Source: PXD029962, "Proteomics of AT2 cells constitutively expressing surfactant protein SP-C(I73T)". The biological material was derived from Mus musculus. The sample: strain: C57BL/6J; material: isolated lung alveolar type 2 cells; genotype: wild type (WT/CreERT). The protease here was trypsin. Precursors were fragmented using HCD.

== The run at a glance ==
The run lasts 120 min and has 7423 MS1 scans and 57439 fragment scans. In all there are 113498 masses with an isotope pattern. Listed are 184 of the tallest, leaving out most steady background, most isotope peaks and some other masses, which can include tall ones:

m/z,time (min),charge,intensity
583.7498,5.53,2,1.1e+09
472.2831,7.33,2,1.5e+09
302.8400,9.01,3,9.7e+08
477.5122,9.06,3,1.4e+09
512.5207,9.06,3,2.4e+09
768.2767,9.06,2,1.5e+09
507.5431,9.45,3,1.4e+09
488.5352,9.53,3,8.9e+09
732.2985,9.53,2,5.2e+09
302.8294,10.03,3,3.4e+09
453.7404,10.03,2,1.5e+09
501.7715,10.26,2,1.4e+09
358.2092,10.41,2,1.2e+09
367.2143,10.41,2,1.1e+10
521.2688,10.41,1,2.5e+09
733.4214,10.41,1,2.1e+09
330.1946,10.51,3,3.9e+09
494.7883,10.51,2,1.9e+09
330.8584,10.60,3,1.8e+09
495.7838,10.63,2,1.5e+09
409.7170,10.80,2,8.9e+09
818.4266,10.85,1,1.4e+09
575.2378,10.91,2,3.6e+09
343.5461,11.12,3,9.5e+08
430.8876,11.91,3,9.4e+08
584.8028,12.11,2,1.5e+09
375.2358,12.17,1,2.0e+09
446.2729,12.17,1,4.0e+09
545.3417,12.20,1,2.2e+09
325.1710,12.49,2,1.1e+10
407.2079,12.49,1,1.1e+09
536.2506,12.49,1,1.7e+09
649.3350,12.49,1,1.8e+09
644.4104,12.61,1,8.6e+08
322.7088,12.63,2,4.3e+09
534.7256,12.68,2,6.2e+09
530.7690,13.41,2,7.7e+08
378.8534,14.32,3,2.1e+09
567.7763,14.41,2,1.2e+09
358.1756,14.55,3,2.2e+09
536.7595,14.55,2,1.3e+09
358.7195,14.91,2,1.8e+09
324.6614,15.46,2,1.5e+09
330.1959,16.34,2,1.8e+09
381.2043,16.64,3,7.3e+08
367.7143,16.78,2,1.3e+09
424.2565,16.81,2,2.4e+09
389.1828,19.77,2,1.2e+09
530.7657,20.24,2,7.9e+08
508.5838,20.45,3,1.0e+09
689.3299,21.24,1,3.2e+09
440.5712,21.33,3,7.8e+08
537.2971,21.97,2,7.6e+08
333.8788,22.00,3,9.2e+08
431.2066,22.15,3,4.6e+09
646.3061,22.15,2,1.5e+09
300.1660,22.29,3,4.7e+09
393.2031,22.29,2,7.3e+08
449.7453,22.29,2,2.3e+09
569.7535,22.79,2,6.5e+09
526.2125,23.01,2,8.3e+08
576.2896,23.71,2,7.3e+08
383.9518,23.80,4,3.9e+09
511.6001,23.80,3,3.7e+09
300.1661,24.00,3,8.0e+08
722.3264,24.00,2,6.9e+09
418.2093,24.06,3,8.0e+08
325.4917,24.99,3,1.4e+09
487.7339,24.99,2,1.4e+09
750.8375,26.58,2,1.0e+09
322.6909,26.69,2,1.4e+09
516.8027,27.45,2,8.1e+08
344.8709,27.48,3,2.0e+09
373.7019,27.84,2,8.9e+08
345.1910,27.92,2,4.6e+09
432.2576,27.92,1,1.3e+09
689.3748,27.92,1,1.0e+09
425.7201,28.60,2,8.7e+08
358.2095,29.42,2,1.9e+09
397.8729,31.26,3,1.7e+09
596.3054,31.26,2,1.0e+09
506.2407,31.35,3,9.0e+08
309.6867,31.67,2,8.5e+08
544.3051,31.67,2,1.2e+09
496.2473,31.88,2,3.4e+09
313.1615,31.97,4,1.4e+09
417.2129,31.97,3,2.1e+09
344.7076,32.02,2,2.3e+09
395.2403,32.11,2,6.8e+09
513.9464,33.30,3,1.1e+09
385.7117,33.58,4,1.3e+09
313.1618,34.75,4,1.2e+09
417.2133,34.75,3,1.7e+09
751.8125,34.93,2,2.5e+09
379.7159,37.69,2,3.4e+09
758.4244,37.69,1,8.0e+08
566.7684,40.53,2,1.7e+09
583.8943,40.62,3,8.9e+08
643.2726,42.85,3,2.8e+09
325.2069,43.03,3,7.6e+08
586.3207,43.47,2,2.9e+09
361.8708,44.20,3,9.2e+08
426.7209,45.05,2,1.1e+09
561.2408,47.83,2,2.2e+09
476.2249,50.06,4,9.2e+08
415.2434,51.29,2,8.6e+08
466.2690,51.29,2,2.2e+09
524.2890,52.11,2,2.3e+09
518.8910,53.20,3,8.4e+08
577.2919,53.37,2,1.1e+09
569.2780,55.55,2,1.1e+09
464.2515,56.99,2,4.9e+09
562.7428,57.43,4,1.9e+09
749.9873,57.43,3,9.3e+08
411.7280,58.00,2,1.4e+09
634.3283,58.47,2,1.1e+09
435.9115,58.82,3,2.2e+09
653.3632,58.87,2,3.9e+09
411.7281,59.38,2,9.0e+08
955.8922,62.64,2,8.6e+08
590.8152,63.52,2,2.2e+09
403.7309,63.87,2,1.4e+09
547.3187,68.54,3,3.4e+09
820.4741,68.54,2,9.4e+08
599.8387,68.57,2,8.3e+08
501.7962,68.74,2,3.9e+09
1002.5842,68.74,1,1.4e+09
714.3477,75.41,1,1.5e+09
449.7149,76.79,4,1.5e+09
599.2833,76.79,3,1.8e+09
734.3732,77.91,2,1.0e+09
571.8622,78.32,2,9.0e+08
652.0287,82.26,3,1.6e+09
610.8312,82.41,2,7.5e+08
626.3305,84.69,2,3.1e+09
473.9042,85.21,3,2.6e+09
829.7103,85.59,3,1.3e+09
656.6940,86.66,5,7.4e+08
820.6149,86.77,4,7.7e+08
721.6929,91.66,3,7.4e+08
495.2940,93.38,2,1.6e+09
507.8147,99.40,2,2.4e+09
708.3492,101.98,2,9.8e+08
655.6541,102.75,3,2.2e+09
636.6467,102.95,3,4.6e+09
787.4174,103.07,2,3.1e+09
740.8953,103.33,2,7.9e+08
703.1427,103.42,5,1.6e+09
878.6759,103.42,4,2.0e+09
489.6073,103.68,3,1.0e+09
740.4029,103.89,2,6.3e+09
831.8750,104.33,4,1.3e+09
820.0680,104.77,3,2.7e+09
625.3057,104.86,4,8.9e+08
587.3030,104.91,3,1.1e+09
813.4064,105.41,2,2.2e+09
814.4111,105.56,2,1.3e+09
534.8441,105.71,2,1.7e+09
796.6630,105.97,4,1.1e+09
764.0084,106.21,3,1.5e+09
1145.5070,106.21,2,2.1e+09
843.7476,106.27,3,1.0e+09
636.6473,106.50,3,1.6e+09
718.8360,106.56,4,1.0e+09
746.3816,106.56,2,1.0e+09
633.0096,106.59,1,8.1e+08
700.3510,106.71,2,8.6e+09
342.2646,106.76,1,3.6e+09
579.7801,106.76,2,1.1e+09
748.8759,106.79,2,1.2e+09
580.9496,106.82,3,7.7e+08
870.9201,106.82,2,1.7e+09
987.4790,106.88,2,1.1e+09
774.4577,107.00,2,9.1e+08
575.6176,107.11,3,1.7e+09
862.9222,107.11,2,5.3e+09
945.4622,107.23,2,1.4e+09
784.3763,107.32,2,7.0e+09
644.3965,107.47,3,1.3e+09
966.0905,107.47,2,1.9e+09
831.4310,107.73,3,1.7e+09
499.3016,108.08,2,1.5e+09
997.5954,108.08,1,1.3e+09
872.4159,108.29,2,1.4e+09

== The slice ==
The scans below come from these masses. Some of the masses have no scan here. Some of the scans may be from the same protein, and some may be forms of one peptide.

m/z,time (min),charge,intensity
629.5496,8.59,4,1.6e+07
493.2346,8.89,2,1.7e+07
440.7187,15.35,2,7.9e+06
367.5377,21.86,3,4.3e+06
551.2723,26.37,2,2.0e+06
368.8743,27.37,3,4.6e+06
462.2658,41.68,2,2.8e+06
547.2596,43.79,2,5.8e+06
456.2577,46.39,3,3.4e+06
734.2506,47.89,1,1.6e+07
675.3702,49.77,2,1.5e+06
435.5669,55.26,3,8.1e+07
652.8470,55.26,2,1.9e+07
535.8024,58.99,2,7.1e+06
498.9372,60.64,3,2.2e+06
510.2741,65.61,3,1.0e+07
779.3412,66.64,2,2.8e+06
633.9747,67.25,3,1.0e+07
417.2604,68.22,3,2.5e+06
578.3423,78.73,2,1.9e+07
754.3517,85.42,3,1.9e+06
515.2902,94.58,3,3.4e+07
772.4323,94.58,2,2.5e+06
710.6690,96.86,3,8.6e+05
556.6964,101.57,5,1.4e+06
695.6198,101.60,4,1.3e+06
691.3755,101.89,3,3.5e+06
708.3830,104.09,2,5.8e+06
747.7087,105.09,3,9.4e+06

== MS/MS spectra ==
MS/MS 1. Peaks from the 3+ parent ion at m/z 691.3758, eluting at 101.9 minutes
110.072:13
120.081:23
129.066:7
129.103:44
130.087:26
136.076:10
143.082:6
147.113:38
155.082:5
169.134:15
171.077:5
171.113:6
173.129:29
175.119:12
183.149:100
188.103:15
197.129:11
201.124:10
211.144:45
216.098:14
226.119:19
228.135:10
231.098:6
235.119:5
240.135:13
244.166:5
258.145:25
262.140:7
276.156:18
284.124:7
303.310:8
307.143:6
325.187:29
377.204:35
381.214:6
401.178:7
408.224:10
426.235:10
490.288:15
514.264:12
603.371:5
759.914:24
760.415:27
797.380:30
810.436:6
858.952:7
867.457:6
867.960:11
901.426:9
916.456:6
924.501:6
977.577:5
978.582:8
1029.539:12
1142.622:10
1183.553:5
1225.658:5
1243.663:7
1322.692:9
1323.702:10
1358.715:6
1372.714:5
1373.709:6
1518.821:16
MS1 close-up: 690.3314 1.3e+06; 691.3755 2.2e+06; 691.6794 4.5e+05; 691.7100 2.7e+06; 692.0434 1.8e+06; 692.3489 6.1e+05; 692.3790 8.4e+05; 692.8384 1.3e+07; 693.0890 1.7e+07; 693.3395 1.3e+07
Putative IDs:
#1 GAPLNTPVTEDRFAILTEK - 0.99
Fragment assignments:
imm F	120.081
b2	129.066
y1-H2O	129.103
y1-NH3	130.087
y1	147.113
b3	226.119
y2-H2O	258.145
y2	276.156
internal PLN	325.187
y3	377.204
internal EDR	401.178
internal PLNT	426.235
y4	490.288
y5	603.371
y13 2+	759.914
y13 2+ isotope	760.415
y14 2+	810.436
y15-NH3 2+	858.952
y15 2+	867.457
y15 2+ isotope	867.960
y8	977.577
y11	1322.692
y11 isotope	1323.702
y13	1518.821

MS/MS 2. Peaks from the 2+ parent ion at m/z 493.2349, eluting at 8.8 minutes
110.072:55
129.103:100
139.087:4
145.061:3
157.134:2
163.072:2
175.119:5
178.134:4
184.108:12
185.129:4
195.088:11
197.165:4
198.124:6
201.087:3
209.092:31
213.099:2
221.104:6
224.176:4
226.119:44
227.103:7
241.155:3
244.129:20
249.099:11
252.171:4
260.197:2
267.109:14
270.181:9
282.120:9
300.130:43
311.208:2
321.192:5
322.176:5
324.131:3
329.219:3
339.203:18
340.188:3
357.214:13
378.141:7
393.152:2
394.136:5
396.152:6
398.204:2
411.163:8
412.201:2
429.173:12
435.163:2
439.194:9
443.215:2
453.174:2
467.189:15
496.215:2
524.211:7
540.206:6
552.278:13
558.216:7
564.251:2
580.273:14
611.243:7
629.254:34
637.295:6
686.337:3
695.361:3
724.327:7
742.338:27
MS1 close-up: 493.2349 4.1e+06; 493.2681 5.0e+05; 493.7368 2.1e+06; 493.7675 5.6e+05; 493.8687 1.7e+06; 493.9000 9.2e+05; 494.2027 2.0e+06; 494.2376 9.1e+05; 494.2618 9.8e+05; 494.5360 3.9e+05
Putative IDs:
#1 DKLAEEHGS - 0.99
Fragment assignments:
imm H	110.072
y2-H2O	145.061
internal LA-CO	157.134
y2	163.072
internal LA	185.129
internal HG	195.088
internal AE	201.087
b2-H2O	226.119
b2-NH3	227.103
b2	244.129
internal EH-H2O	249.099
internal EH	267.109
y3-H2O	282.120
y3	300.130
internal EHG	324.131
a3	329.219
b3-H2O	339.203
b3-NH3	340.188
b3	357.214
internal EEH-H2O	378.141
internal EEH	396.152
y4-H2O	411.163
b7 2+	412.201
y4	429.173
internal LAEE	443.215
internal EEHG	453.174
internal AEEH	467.189
y5-H2O	540.206
y5	558.216
y6-H2O	611.243
y6	629.254
b6	686.337
y7-H2O	724.327
y7	742.338

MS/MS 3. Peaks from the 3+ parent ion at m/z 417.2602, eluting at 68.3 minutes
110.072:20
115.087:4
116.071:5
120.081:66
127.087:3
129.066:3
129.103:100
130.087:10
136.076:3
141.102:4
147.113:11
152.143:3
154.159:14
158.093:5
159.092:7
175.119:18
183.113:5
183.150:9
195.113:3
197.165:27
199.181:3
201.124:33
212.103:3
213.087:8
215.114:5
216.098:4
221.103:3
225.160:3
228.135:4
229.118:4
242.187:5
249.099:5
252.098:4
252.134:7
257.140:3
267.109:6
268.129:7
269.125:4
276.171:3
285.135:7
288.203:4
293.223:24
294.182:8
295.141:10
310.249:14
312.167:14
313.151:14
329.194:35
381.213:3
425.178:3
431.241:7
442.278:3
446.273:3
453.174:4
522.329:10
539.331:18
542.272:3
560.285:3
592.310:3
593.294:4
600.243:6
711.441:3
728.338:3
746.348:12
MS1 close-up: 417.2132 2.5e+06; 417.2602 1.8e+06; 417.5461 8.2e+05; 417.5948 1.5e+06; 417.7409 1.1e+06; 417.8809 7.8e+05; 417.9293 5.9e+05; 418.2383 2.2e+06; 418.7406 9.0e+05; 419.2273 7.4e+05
Putative IDs:
#1 LKVQLEPIPGR - 0.99
Fragment assignments:
y1-NH3	158.093
y1	175.119
y2-NH3	215.114
b2-NH3	225.160
b2	242.187
y3-NH3	312.167
y3	329.194
y4	442.278
y5	539.331
b6	711.441

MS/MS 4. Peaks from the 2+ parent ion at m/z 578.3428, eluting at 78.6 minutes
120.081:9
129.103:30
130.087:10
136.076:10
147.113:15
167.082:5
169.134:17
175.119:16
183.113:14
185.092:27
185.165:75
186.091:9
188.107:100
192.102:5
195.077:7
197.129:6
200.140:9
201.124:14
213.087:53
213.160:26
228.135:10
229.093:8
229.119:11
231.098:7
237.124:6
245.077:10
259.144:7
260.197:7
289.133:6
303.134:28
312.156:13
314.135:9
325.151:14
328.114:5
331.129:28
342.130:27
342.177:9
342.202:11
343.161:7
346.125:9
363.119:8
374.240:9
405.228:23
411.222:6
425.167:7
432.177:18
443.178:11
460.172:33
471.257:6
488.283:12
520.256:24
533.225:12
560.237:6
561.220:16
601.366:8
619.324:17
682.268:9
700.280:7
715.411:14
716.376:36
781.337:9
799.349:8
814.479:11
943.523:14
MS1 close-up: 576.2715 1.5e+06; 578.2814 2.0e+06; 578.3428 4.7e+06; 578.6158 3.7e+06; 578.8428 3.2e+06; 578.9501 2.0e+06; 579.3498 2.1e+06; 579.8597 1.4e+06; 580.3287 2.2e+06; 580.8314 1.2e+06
Putative IDs:
#1 LVEVNLNNIK - 0.99
Fragment assignments:
y1-H2O	129.103
y1-NH3	130.087
y1	147.113
a2	185.165
b2	213.160
y2	260.197
internal EVN-H2O	325.151
internal NLN	342.177
b3	342.202
internal EVN	343.161
y3	374.240
y4-NH3	471.257
y4	488.283
y5	601.366
y6	715.411
y7	814.479
y8	943.523

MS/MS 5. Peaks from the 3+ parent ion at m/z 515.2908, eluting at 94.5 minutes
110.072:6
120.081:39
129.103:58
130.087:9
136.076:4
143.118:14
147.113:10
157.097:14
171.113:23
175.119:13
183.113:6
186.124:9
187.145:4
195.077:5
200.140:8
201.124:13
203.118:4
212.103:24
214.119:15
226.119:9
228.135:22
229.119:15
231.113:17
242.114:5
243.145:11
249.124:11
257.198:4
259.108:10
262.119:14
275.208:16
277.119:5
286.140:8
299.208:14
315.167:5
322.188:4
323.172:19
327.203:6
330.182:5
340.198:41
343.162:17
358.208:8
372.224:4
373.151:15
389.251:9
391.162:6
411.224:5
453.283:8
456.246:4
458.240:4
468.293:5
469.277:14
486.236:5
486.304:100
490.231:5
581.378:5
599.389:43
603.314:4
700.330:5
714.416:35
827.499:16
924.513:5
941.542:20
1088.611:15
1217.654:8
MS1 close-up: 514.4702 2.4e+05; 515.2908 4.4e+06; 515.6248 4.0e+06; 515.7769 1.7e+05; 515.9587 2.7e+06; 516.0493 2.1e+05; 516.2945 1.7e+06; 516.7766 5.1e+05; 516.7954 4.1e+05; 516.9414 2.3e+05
Putative IDs:
#1 LGGVEFNIDLPNKK - 0.99
Fragment assignments:
imm F	120.081
y1-H2O	129.103
y1-NH3	130.087
a2	143.118
y1	147.113
internal GV	157.097
b2	171.113
a3	200.140
internal VE-CO	201.124
internal PN	212.103
internal GGV	214.119
b3	228.135
internal VE	229.119
internal NK	243.145
internal EF-CO	249.124
y2-H2O	257.198
internal EF-H2O	259.108
internal FN	262.119
y2	275.208
internal EF	277.119
internal GVE	286.140
a4	299.208
b4	327.203
internal PNK	340.198
internal NID	343.162
y3-NH3	372.224
internal EFN-H2O	373.151
y3	389.251
internal EFN	391.162
internal LPNK	453.283
b5	456.246
y4-H2O	468.293
y4-NH3	469.277
y4	486.304
internal VEFN	490.231
y5	599.389
b6	603.314
b7-NH3	700.330
y6	714.416
y7	827.499
y8-NH3	924.513
y8	941.542
y9	1088.611
y10	1217.654

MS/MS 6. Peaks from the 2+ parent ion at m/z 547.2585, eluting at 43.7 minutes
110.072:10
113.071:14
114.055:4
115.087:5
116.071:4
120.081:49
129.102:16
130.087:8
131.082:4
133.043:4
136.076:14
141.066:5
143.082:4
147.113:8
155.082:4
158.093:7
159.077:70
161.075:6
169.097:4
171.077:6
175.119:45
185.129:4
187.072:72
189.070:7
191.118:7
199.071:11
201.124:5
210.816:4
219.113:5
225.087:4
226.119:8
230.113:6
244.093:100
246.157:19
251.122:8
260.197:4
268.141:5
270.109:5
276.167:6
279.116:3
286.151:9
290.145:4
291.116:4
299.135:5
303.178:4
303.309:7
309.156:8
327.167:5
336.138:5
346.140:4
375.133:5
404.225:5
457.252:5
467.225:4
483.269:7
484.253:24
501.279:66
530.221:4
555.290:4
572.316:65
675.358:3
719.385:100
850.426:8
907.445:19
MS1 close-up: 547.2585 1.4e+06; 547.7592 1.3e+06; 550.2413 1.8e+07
Putative IDs:
#1 DAGMFAPTQR - 0.99
Fragment assignments:
imm F	120.081
y1-NH3	158.093
a2	159.077
internal GM-CO	161.075
internal AP	169.097
y1	175.119
b2	187.072
internal GM	189.070
internal FA-CO	191.118
internal FA	219.113
internal TQ	230.113
b3	244.093
internal MF-CO	251.122
internal MF	279.116
y2-NH3	286.151
y2	303.178
internal PTQ-H2O	309.156
internal PTQ	327.167
internal GMF	336.138
b4	375.133
y3	404.225
y4-H2O	483.269
y4-NH3	484.253
y4	501.279
y5-NH3	555.290
y5	572.316
y6	719.385
y7	850.426
y8	907.445

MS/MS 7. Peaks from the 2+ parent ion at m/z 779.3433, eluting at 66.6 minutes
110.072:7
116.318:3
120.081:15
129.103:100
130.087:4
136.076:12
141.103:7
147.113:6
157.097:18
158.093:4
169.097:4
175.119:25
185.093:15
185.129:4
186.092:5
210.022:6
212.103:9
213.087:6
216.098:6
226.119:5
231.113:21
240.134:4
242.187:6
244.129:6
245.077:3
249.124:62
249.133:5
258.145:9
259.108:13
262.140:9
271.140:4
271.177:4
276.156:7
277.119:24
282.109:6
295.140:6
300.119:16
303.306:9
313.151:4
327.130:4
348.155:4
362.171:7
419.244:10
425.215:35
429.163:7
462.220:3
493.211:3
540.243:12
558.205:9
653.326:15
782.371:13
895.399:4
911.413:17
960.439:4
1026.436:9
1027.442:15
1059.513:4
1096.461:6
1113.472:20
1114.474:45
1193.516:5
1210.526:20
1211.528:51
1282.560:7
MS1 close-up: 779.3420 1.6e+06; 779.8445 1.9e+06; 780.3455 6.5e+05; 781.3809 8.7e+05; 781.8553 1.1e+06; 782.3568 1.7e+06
Putative IDs:
#1 EFAPSDEELDSYR - 0.99
Fragment assignments:
imm F	120.081
imm Y	136.076
y1-NH3	158.093
y1	175.119
a2	249.124
b2-H2O	259.108
b2	277.119
internal PSD-H2O	282.109
internal PSD	300.119
b3	348.155
y3	425.215
internal PSDE	429.163
y4	540.243
internal PSDEE	558.205
y5	653.326
y6	782.371
y7	911.413
y8	1026.436
y9	1113.472
y10	1210.526

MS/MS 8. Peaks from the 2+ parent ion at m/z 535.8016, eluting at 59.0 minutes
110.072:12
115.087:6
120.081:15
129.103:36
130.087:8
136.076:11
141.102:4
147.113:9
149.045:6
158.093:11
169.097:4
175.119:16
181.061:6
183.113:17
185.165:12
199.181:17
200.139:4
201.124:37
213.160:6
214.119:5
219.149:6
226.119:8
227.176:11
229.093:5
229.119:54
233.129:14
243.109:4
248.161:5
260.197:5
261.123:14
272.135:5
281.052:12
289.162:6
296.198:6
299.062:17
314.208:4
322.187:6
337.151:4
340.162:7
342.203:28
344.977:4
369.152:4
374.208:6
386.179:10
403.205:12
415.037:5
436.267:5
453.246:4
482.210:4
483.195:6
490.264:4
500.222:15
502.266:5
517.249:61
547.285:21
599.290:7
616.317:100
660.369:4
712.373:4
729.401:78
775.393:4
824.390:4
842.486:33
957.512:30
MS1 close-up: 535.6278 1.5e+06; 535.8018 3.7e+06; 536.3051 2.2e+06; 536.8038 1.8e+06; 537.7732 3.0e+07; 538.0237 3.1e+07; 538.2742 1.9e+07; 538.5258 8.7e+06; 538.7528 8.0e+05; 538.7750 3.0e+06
Putative IDs:
#1 IDILVNNGGR - 0.99
Fragment assignments:
y1-NH3	158.093
y1	175.119
internal LV-CO	185.165
internal IL-CO	199.181
a2	201.124
internal LV	213.160
internal VN	214.119
internal IL	227.176
internal NN	229.093
b2	229.119
y3-NH3	272.135
y3	289.162
a3	314.208
b3	342.203
y4-NH3	386.179
y4	403.205
y5-NH3	500.222
y5	517.249
y6-NH3	599.290
y6	616.317
y7-NH3	712.373
y7	729.401
y8	842.486
y9	957.512
Further peaks fit a co-eluting peptide: TKPYIQVDIGGGQTK (3+, m/z 535.63): y1 147.113, y2 248.161, b4 490.264, y6 547.285, y7 660.369, y8 775.393

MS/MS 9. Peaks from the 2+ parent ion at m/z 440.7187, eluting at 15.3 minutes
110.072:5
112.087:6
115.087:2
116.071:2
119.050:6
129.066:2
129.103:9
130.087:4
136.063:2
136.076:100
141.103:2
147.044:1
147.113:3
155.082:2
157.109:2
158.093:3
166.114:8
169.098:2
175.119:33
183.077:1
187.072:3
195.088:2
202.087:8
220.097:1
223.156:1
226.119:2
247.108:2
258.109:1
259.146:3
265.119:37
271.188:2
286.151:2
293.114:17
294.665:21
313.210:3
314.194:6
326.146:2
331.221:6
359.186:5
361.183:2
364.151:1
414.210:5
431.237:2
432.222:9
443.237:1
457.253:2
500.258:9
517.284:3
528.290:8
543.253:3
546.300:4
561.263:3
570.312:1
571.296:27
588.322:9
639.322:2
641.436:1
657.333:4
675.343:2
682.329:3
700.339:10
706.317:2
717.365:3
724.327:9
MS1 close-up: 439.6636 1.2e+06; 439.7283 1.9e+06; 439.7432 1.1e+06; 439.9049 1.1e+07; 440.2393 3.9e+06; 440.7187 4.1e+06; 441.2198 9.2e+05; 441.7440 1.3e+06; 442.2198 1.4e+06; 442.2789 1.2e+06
Putative IDs:
#1 YEAGERR - 0.50
#2 YEGAERR - 0.25
#3 something else - 0.25
Two adjacent residues could be the other way round.
Fragment assignments for the first candidate:
imm R-NH3	112.087
internal AG	129.066
imm Y	136.076
y1-H2O	157.109
y1-NH3	158.093
y1	175.119
internal GE	187.072
internal EAG	258.109
y4 2+	259.146
a2	265.119
y5-NH3 2+	286.151
b2	293.114
y5 2+	294.665
y2-H2O	313.210
y2-NH3	314.194
y2	331.221
y6 2+	359.186
b3	364.151
internal AGER	414.210
y3-NH3	443.237
y4-NH3	500.258
y4	517.284
y5-H2O	570.312
y5-NH3	571.296
y5	588.322
y6-NH3	700.339
b6	706.317
y6	717.365

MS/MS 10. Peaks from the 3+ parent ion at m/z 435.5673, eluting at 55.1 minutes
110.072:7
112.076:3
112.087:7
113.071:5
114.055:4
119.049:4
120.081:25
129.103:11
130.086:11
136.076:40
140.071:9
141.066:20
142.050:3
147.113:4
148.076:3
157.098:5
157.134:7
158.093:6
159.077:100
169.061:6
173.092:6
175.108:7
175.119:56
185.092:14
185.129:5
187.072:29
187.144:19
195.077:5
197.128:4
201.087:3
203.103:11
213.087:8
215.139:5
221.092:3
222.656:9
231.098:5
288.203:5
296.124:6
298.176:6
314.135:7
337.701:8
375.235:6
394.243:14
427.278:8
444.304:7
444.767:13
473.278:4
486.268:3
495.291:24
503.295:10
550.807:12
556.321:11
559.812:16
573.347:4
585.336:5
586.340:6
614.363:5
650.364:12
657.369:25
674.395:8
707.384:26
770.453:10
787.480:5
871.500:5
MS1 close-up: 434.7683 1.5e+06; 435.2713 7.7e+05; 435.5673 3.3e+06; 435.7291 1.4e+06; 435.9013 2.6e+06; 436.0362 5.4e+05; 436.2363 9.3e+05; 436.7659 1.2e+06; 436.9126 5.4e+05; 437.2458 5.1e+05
Putative IDs:
#1 DAETTLTELRR - 0.99
Fragment assignments:
imm R-NH3	112.087
y1-NH3	158.093
a2	159.077
b2-H2O	169.061
internal AE-CO	173.092
internal TT-CO	175.108
y1	175.119
internal TT-H2O	185.092
b2	187.072
internal TL-CO	187.144
internal TL-H2O	197.128
internal AE	201.087
internal TT	203.103
internal ET-H2O	213.087
internal TL	215.139
y3 2+	222.656
internal ET	231.098
y5 2+	337.701
y6 2+	394.243
y3-NH3	427.278
y3	444.304
y7 2+	444.767
y8 2+	495.291
y9-H2O 2+	550.807
y4-NH3	556.321
y9 2+	559.812
y4	573.347
y5-NH3	657.369
y5	674.395
y6-NH3	770.453
y6	787.480
y7-NH3	871.500

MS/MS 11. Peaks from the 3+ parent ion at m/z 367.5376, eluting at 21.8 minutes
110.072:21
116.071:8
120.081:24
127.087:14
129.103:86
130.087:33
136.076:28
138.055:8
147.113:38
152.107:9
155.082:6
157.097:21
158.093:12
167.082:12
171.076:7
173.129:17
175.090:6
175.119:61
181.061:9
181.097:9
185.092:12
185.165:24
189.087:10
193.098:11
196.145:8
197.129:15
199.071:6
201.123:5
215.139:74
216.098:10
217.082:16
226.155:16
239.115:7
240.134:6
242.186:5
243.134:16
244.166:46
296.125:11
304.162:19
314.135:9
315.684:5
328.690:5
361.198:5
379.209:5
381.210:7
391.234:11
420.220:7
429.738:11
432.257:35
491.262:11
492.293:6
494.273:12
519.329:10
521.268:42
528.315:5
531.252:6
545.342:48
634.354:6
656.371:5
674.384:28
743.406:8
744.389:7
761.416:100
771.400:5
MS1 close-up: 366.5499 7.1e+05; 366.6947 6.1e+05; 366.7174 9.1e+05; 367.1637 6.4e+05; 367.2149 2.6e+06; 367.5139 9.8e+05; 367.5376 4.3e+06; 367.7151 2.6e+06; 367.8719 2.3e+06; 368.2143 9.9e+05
Putative IDs:
#1 LEPSELKER - 0.99
Fragment assignments:
y1-NH3	158.093
y1	175.119
a2	215.139
b2	243.134
internal EPS-H2O	296.125
y2	304.162
internal EPS	314.135
y5-H2O 2+	328.690
y6 2+	381.210
y7 2+	429.738
y3	432.257
y4-NH3	528.315
y4	545.342
y5-H2O	656.371
y5	674.384
y6-H2O	743.406
y6-NH3	744.389
y6	761.416

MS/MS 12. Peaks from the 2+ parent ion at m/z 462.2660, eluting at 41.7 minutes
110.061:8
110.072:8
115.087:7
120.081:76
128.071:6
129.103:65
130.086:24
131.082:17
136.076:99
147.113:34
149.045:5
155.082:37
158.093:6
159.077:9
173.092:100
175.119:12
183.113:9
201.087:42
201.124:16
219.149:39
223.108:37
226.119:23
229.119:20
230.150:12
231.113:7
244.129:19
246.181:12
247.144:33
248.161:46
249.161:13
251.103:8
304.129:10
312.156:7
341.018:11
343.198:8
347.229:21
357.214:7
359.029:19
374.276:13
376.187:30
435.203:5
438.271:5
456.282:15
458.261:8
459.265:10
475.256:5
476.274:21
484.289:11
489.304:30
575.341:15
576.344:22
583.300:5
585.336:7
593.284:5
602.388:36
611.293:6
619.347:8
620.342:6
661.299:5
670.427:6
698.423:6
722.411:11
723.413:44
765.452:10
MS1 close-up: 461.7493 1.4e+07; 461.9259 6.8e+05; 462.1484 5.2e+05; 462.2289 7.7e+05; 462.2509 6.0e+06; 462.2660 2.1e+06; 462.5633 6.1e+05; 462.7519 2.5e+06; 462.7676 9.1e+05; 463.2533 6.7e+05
Putative IDs:
#1 ASYLDKVK - 0.99
Fragment assignments:
y1-H2O	129.103
y1-NH3	130.086
a2	131.082
imm Y	136.076
y1	147.113
b2	159.077
y2	246.181
b3-H2O	304.129
internal DKV	343.198
internal LDK	357.214
y3	374.276
internal LDKV	456.282
y4	489.304
y5	602.388
y6	765.452

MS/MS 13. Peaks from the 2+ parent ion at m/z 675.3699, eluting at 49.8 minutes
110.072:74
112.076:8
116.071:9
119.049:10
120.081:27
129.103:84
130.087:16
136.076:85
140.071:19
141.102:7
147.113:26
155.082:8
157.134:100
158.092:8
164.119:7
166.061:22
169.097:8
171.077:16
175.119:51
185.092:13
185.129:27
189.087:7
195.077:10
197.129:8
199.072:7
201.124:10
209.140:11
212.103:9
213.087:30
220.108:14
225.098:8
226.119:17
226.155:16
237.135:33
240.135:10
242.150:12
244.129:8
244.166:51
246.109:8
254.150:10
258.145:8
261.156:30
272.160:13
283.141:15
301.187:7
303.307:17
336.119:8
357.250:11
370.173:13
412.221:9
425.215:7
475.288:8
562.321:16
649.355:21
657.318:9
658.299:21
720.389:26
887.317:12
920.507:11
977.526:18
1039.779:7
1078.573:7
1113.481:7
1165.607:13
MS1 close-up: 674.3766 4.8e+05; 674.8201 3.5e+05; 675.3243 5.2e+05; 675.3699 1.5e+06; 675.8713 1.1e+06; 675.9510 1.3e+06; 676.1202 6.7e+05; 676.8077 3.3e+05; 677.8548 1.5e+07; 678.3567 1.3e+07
Putative IDs:
#1 AISTGSLASSTINK - 0.99
Fragment assignments:
y1-H2O	129.103
y1-NH3	130.087
y1	147.113
a2	157.134
b2	185.129
internal GSL-H2O	240.135
y2-NH3	244.129
a3	244.166
internal STG	246.109
b3-H2O	254.150
internal GSL	258.145
y2	261.156
b3	272.160
b5-H2O	412.221
y4	475.288
y5	562.321
y6	649.355
y7	720.389
y9	920.507
y10	977.526
y11	1078.573
y12	1165.607

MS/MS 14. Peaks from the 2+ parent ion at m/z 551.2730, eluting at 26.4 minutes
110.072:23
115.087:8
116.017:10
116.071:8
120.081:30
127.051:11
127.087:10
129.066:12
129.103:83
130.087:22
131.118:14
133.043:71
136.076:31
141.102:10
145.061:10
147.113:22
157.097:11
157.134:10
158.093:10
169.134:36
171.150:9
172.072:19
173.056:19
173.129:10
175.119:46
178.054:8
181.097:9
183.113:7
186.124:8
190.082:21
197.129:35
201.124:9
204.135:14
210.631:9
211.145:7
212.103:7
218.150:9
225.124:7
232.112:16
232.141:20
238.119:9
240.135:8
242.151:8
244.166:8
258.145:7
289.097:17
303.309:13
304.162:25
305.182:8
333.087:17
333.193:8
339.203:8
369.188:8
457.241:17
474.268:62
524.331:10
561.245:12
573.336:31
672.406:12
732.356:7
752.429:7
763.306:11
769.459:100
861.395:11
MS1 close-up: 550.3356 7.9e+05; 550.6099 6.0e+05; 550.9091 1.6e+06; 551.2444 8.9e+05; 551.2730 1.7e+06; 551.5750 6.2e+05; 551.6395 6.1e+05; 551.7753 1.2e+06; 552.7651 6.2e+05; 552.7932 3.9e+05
Putative IDs:
#1 DGC(cam)PVVPTTR - 0.99
Fragment assignments:
imm C(cam)	133.043
a2	145.061
y1-NH3	158.093
b2	173.056
y1	175.119
b3	333.087
y4-NH3	457.241
y4	474.268
y5	573.336
y6	672.406
y7-NH3	752.429
y7	769.459

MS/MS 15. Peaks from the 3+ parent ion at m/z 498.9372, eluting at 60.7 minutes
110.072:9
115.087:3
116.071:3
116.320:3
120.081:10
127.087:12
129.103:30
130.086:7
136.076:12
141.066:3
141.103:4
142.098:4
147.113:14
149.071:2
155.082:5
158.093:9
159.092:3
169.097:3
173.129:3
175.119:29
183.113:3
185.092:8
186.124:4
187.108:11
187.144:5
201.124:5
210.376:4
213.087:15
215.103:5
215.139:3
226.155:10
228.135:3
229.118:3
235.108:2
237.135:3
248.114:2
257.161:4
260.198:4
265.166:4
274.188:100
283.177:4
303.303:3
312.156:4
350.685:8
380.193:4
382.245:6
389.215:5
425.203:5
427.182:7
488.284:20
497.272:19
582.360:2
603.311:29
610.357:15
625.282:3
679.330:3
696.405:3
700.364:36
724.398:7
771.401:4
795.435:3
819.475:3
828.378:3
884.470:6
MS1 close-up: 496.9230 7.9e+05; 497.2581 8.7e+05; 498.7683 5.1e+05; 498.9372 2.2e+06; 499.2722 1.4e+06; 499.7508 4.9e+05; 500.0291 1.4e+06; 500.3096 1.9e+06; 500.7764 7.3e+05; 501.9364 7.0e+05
Putative IDs:
#1 GPKVDINAPDVDVR - 0.99
Fragment assignments:
a2	127.087
internal AP-CO	141.103
b2	155.082
y1-NH3	158.093
internal AP	169.097
y1	175.119
b4-NH3 2+	183.113
internal PD-CO	185.092
internal VD-CO	187.108
internal DI-CO	201.124
internal PD	213.087
internal VD	215.103
internal PK	226.155
internal IN	228.135
internal DI	229.118
y2-NH3	257.161
b3-H2O	265.166
y2	274.188
b3	283.177
internal PDV	312.156
y6 2+	350.685
b4	382.245
y3	389.215
internal PDVD	427.182
y4	488.284
b5	497.272
a6	582.360
y5	603.311
b6	610.357
a7	696.405
y6	700.364
b7	724.398
y7	771.401
b8	795.435

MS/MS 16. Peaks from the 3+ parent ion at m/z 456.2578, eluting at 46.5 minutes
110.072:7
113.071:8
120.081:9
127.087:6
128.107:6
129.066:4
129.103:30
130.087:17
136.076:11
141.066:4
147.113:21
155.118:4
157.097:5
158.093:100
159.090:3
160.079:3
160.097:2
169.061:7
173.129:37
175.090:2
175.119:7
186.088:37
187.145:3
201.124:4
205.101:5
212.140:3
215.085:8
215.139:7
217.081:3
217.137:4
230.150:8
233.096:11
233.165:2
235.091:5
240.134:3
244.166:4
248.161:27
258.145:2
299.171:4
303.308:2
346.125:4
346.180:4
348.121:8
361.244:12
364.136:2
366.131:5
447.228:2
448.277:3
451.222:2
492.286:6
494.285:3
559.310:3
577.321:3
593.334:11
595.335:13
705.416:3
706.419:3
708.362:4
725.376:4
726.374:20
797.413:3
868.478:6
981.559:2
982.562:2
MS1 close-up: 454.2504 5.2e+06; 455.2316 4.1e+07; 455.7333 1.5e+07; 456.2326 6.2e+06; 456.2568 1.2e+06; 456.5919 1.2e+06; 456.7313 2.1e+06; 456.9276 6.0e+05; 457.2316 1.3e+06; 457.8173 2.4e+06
Putative IDs:
#1 TVGQLYKESLTK - 0.99
Fragment assignments:
y1-H2O	129.103
y1-NH3	130.087
imm Y	136.076
y1	147.113
a2	173.129
b2	201.124
a3	230.150
b3-H2O	240.134
y2	248.161
b3	258.145
internal GQL	299.171
y3	361.244
y4	448.277
y5-H2O	559.310
y5	577.321
y6	705.416
y7	868.478
y8	981.559
y8 isotope	982.562

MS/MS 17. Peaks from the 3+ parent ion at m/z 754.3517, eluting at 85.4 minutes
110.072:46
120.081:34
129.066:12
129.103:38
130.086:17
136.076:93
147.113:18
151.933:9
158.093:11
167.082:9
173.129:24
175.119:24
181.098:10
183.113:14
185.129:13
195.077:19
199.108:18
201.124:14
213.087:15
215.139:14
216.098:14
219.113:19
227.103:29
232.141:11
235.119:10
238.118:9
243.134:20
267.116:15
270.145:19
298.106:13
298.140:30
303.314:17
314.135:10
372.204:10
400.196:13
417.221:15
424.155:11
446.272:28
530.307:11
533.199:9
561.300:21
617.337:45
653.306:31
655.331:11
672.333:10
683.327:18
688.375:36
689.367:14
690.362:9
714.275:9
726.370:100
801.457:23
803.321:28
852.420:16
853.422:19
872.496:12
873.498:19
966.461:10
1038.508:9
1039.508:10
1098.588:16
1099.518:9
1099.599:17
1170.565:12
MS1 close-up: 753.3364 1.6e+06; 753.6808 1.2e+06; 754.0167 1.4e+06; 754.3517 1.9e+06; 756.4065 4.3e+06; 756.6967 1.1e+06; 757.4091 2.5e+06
Putative IDs:
#1 YMESNASQYSPEALASIQNR with an M+2 precursor - 0.65
#2 YMESN(deam)ASQYSPEALASIQNR with an M+1 precursor - 0.15
#3 YMESNASQ(deam)YSPEALASIQNR with an M+1 precursor - 0.05
A deamidated peptide is hard to tell from a heavier isotope of the unmodified one.
Fragment assignments for the first candidate:
imm Y	136.076
y1-NH3	158.093
y1	175.119
a2	267.116
internal PEA	298.140
internal SPE	314.135
y3-NH3	400.196
y3	417.221
b3	424.155
y4	530.307
y5	617.337
y6	688.375
y7	801.457
y8	872.496
y8 isotope	873.498
y10	1098.588
y10 isotope	1099.599

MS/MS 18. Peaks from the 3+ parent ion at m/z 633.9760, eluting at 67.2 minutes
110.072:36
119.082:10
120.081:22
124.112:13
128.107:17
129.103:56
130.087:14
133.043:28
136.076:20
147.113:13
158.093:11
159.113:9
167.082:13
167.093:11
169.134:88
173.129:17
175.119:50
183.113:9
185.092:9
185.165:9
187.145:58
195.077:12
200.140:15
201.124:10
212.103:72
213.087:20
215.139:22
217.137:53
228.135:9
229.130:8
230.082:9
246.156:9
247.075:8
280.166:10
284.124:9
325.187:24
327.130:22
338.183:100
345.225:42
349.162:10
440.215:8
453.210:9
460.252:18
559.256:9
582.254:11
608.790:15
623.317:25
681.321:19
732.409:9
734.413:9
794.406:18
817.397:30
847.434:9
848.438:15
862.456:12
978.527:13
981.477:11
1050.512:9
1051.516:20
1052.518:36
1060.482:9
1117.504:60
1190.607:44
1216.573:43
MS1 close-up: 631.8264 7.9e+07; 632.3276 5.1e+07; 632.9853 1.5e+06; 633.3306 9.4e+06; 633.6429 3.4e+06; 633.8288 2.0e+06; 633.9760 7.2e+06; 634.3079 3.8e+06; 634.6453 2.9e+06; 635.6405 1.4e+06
Putative IDs:
#1 IMDPNIVGNEH(cam)YDVAR - 0.90
Fragment assignments:
imm H	110.072
imm Y	136.076
y1-NH3	158.093
y1	175.119
a2	217.137
y2-NH3	229.130
y2	246.156
internal PNI	325.187
internal DPN	327.130
y3	345.225
internal DPNI	440.215
y4	460.252
y9 2+	559.256
y10 2+	608.790
y5	623.317
y6	817.397
y8	1060.482
y9	1117.504
y10	1216.573

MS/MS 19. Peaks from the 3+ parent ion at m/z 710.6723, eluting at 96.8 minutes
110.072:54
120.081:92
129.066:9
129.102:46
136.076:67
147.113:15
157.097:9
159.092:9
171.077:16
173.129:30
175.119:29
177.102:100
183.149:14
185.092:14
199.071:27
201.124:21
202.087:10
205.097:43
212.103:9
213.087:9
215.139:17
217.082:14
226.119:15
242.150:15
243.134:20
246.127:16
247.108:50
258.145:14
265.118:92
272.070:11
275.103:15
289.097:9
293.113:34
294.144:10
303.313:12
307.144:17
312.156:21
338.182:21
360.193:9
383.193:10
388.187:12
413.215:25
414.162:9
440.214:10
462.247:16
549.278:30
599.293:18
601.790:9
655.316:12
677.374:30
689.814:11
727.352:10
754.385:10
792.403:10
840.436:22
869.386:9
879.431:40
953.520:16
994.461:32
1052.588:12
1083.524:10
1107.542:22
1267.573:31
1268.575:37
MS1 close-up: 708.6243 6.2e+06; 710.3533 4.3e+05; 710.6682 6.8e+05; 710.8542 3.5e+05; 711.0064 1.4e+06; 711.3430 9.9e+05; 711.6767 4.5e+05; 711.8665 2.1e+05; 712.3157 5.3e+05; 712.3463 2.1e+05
Putative IDs:
#1 EYLESLQC(cam)LDSDKSTWR - 0.90
Fragment assignments:
imm Y	136.076
imm W	159.092
y1	175.119
a2	265.118
b2-H2O	275.103
b2	293.113
b3-H2O	388.187
y3	462.247
y4	549.278
y5	677.374
y6	792.403
y7	879.431
y8	994.461
y9	1107.542
y10	1267.573
y10 isotope	1268.575

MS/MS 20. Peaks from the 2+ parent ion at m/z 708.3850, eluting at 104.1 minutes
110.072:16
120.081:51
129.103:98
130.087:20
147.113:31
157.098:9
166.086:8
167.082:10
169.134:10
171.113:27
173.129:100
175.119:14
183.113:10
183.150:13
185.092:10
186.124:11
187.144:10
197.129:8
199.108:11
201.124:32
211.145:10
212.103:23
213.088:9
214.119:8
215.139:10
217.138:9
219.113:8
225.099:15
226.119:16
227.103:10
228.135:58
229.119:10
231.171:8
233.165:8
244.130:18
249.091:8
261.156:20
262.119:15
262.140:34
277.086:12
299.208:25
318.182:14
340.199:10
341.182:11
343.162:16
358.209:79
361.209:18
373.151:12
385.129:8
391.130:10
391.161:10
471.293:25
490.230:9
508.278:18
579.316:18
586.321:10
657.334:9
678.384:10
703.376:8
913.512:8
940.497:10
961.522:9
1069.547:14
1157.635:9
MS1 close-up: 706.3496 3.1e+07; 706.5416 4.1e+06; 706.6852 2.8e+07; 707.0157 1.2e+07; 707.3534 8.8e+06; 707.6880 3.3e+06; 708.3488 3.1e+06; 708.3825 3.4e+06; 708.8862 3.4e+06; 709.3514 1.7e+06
Relative to scan 5, the neutral mass is about 128.10 Da lighter. The peaks in common include scan 5's b2, b3 and y1. Moved by the same mass: scan 5's y3 to 261.156 (y2 here), y4 to 358.209 (y3 here), y5 to 471.293 (y4 here), y6 to 586.321 (y5 here).
Putative IDs:
#1 LGGVEFNIDLPNK - 0.99
Fragment assignments:
imm F	120.081
y1-H2O	129.103
y1-NH3	130.087
y1	147.113
b2	171.113
internal GGV	214.119
b3	228.135
y2-NH3	244.130
y2	261.156
y3-H2O	340.199
y3-NH3	341.182
internal NID	343.162
y3	358.209
internal EFN-H2O	373.151
internal EFN	391.161
y4	471.293
internal VEFN	490.230
y5	586.321
Further peaks fit a co-eluting peptide: TVM(ox)ENFVAFVDK (2+, m/z 708.35): b2 201.124, y2 262.140, y3 361.209, y4 508.278, y5 579.316, y6 678.384

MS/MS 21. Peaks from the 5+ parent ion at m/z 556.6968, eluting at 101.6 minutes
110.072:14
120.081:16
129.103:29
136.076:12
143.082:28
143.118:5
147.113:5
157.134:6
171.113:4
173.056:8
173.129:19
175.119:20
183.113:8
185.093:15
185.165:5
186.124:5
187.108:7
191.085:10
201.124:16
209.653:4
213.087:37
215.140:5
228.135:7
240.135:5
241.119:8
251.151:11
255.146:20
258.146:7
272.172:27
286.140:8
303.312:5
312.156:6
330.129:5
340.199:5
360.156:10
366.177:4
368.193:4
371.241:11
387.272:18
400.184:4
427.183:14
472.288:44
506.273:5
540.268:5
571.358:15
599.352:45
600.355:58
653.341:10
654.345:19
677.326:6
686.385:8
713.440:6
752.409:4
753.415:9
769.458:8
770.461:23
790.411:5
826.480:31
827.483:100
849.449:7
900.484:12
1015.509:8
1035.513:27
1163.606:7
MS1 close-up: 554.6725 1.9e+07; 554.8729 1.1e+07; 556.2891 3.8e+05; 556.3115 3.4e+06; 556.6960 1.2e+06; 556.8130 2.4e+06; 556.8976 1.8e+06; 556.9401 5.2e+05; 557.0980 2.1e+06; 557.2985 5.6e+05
Putative IDs:
#1 ISMPDVDLHLKGPNVKGEYDVTVPR - 0.90
Fragment assignments:
imm H	110.072
imm Y	136.076
a2	173.129
y1	175.119
b2-H2O	183.113
y3 2+	186.124
b2	201.124
y4-NH3 2+	228.135
y2-NH3	255.146
y2	272.172
internal PDV	312.156
internal DVD	330.129
internal DLH	366.177
internal GPNV	368.193
y3	371.241
internal PDVD	427.183
y4	472.288
internal PDVDL	540.268
y5	571.358
internal PDVDLH	677.326
y6	686.385
y7	849.449
y9	1035.513
y10	1163.606
Further peaks fit a co-eluting peptide: DGLGGLPDIVR (2+, m/z 556.31): b2 173.056, b3 286.140, y3 387.272, b5 400.184, y5 599.352, y7 769.458, y8 826.480

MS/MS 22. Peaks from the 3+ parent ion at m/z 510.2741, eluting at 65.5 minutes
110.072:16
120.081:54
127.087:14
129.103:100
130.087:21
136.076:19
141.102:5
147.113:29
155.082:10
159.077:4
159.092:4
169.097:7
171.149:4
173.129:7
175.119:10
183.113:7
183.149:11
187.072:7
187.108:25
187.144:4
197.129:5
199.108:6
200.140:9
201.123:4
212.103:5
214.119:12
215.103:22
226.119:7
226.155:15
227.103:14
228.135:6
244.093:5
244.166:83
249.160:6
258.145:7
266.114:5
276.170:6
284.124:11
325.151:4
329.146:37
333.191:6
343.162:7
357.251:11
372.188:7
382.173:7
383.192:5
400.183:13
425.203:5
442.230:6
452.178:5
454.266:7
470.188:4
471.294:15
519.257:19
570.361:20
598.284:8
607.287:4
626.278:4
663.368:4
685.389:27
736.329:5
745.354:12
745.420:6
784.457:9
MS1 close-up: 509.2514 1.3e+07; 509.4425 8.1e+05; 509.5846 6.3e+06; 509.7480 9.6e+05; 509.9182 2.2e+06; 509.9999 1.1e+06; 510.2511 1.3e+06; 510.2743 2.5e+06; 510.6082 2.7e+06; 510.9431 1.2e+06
Putative IDs:
#1 FKGEGPEVDVNLPK - 0.99
Fragment assignments:
imm F	120.081
y1-H2O	129.103
y1-NH3	130.087
y1	147.113
y2-H2O	226.155
internal GEG	244.093
y2	244.166
internal EGP-H2O	266.114
b2	276.170
internal EGP	284.124
internal DVN	329.146
b3	333.191
y3	357.251
internal KGEG	372.188
internal GPEV	383.192
internal DVNL	442.230
y4-NH3	454.266
y4	471.294
b5	519.257
y5	570.361
y6	685.389
b7	745.354
y7	784.457

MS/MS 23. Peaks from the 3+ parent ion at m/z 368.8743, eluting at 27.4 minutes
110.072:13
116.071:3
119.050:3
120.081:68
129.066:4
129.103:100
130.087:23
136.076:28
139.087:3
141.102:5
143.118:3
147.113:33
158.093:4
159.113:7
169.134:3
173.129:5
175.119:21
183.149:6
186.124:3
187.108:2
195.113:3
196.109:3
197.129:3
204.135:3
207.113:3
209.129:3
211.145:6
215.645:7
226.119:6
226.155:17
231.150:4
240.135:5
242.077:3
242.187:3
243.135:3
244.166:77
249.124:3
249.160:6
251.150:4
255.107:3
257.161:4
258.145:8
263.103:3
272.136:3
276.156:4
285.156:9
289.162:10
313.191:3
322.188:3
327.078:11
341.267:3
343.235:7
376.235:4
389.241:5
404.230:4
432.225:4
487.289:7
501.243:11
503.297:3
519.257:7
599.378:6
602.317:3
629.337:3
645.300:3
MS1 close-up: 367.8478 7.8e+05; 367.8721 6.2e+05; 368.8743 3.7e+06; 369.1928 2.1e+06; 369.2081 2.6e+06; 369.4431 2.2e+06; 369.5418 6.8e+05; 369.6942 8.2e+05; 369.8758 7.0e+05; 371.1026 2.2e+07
Putative IDs:
#1 VKGAFDGSVPK - 0.98
Fragment assignments:
imm F	120.081
y1-H2O	129.103
y1-NH3	130.087
y1	147.113
b2-NH3	211.145
y2-H2O	226.155
y2	244.166
internal KGA	257.161
y3	343.235
internal KGAF	404.230
y5	487.289
b5	503.297
y6	602.317

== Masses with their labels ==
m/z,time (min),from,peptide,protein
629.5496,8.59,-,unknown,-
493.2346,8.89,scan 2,DKLAEEHGS,Atp5f1b
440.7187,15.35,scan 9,YEAGERR (uncertain),-
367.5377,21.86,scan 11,LEPSELKER,Srrm2
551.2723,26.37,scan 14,DGC(cam)PVVPTTR,Ptpn13
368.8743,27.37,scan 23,VKGAFDGSVPK,Ahnak
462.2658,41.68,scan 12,ASYLDKVK,Krt18 (or a close relative)
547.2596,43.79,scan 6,DAGMFAPTQR,Pcyt1a
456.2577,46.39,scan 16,TVGQLYKESLTK,Myh10
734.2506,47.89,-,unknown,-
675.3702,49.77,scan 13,AISTGSLASSTINK,Ptpn13
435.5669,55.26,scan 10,DAETTLTELRR,Krt18 (or a close relative)
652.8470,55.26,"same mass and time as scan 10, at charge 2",DAETTLTELRR,Krt18 (or a close relative)
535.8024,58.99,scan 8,IDILVNNGGR,Dhrs7
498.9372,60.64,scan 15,GPKVDINAPDVDVR,Ahnak
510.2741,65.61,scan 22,FKGEGPEVDVNLPK,Ahnak
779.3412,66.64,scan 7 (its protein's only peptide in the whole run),EFAPSDEELDSYR,Spag7 (rests on one peptide)
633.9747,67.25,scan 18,IMDPNIVGNEH(cam)YDVAR,Atp5f1b
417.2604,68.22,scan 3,LKVQLEPIPGR,Dguok
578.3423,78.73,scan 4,LVEVNLNNIK,Tmod3
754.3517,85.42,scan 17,YMESNASQYSPEALASIQNR with an M+2 precursor (uncertain),Efhc1
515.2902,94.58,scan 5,LGGVEFNIDLPNKK,Atox1
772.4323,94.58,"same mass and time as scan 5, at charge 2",LGGVEFNIDLPNKK,Atox1
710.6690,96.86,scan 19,EYLESLQC(cam)LDSDKSTWR,Ranbp2
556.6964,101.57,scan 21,ISMPDVDLHLKGPNVKGEYDVTVPR,Ahnak
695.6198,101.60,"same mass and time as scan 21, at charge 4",ISMPDVDLHLKGPNVKGEYDVTVPR,Ahnak
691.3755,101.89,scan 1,GAPLNTPVTEDRFAILTEK,Etfdh
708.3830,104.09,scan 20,LGGVEFNIDLPNK,Atox1
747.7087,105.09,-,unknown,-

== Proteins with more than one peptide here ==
- Scans 2 and 18: 2 peptides of ATP synthase F(1) complex catalytic subunit beta, mitochondrial (Atp5f1b, P56480). These scans cover residues 407-422 and 521-529 of its 529 residues.
- Scans 5 and 20: 2 peptides of Copper transport protein ATOX1 (Atox1, O08997). These scans cover residues 26-39 of its 68 residues.
- Scans 10 and 12: 2 peptides of Keratin, type I cytoskeletal 18 (Krt18, P05784). These scans cover residues 84-91 and 284-294 of its 423 residues.
- Scans 13 and 14: 2 peptides of Tyrosine-protein phosphatase non-receptor type 13 (Ptpn13, Q64512). These scans cover residues 899-912 and 1941-1950 of its 2453 residues.
- Scans 15, 21, 22 and 23: 4 peptides of AHNAK nucleoprotein (Ahnak, E9Q616). These scans cover residues 817-841, 1803-1816, 2891-2904 and 4641-4651 of its 5656 residues.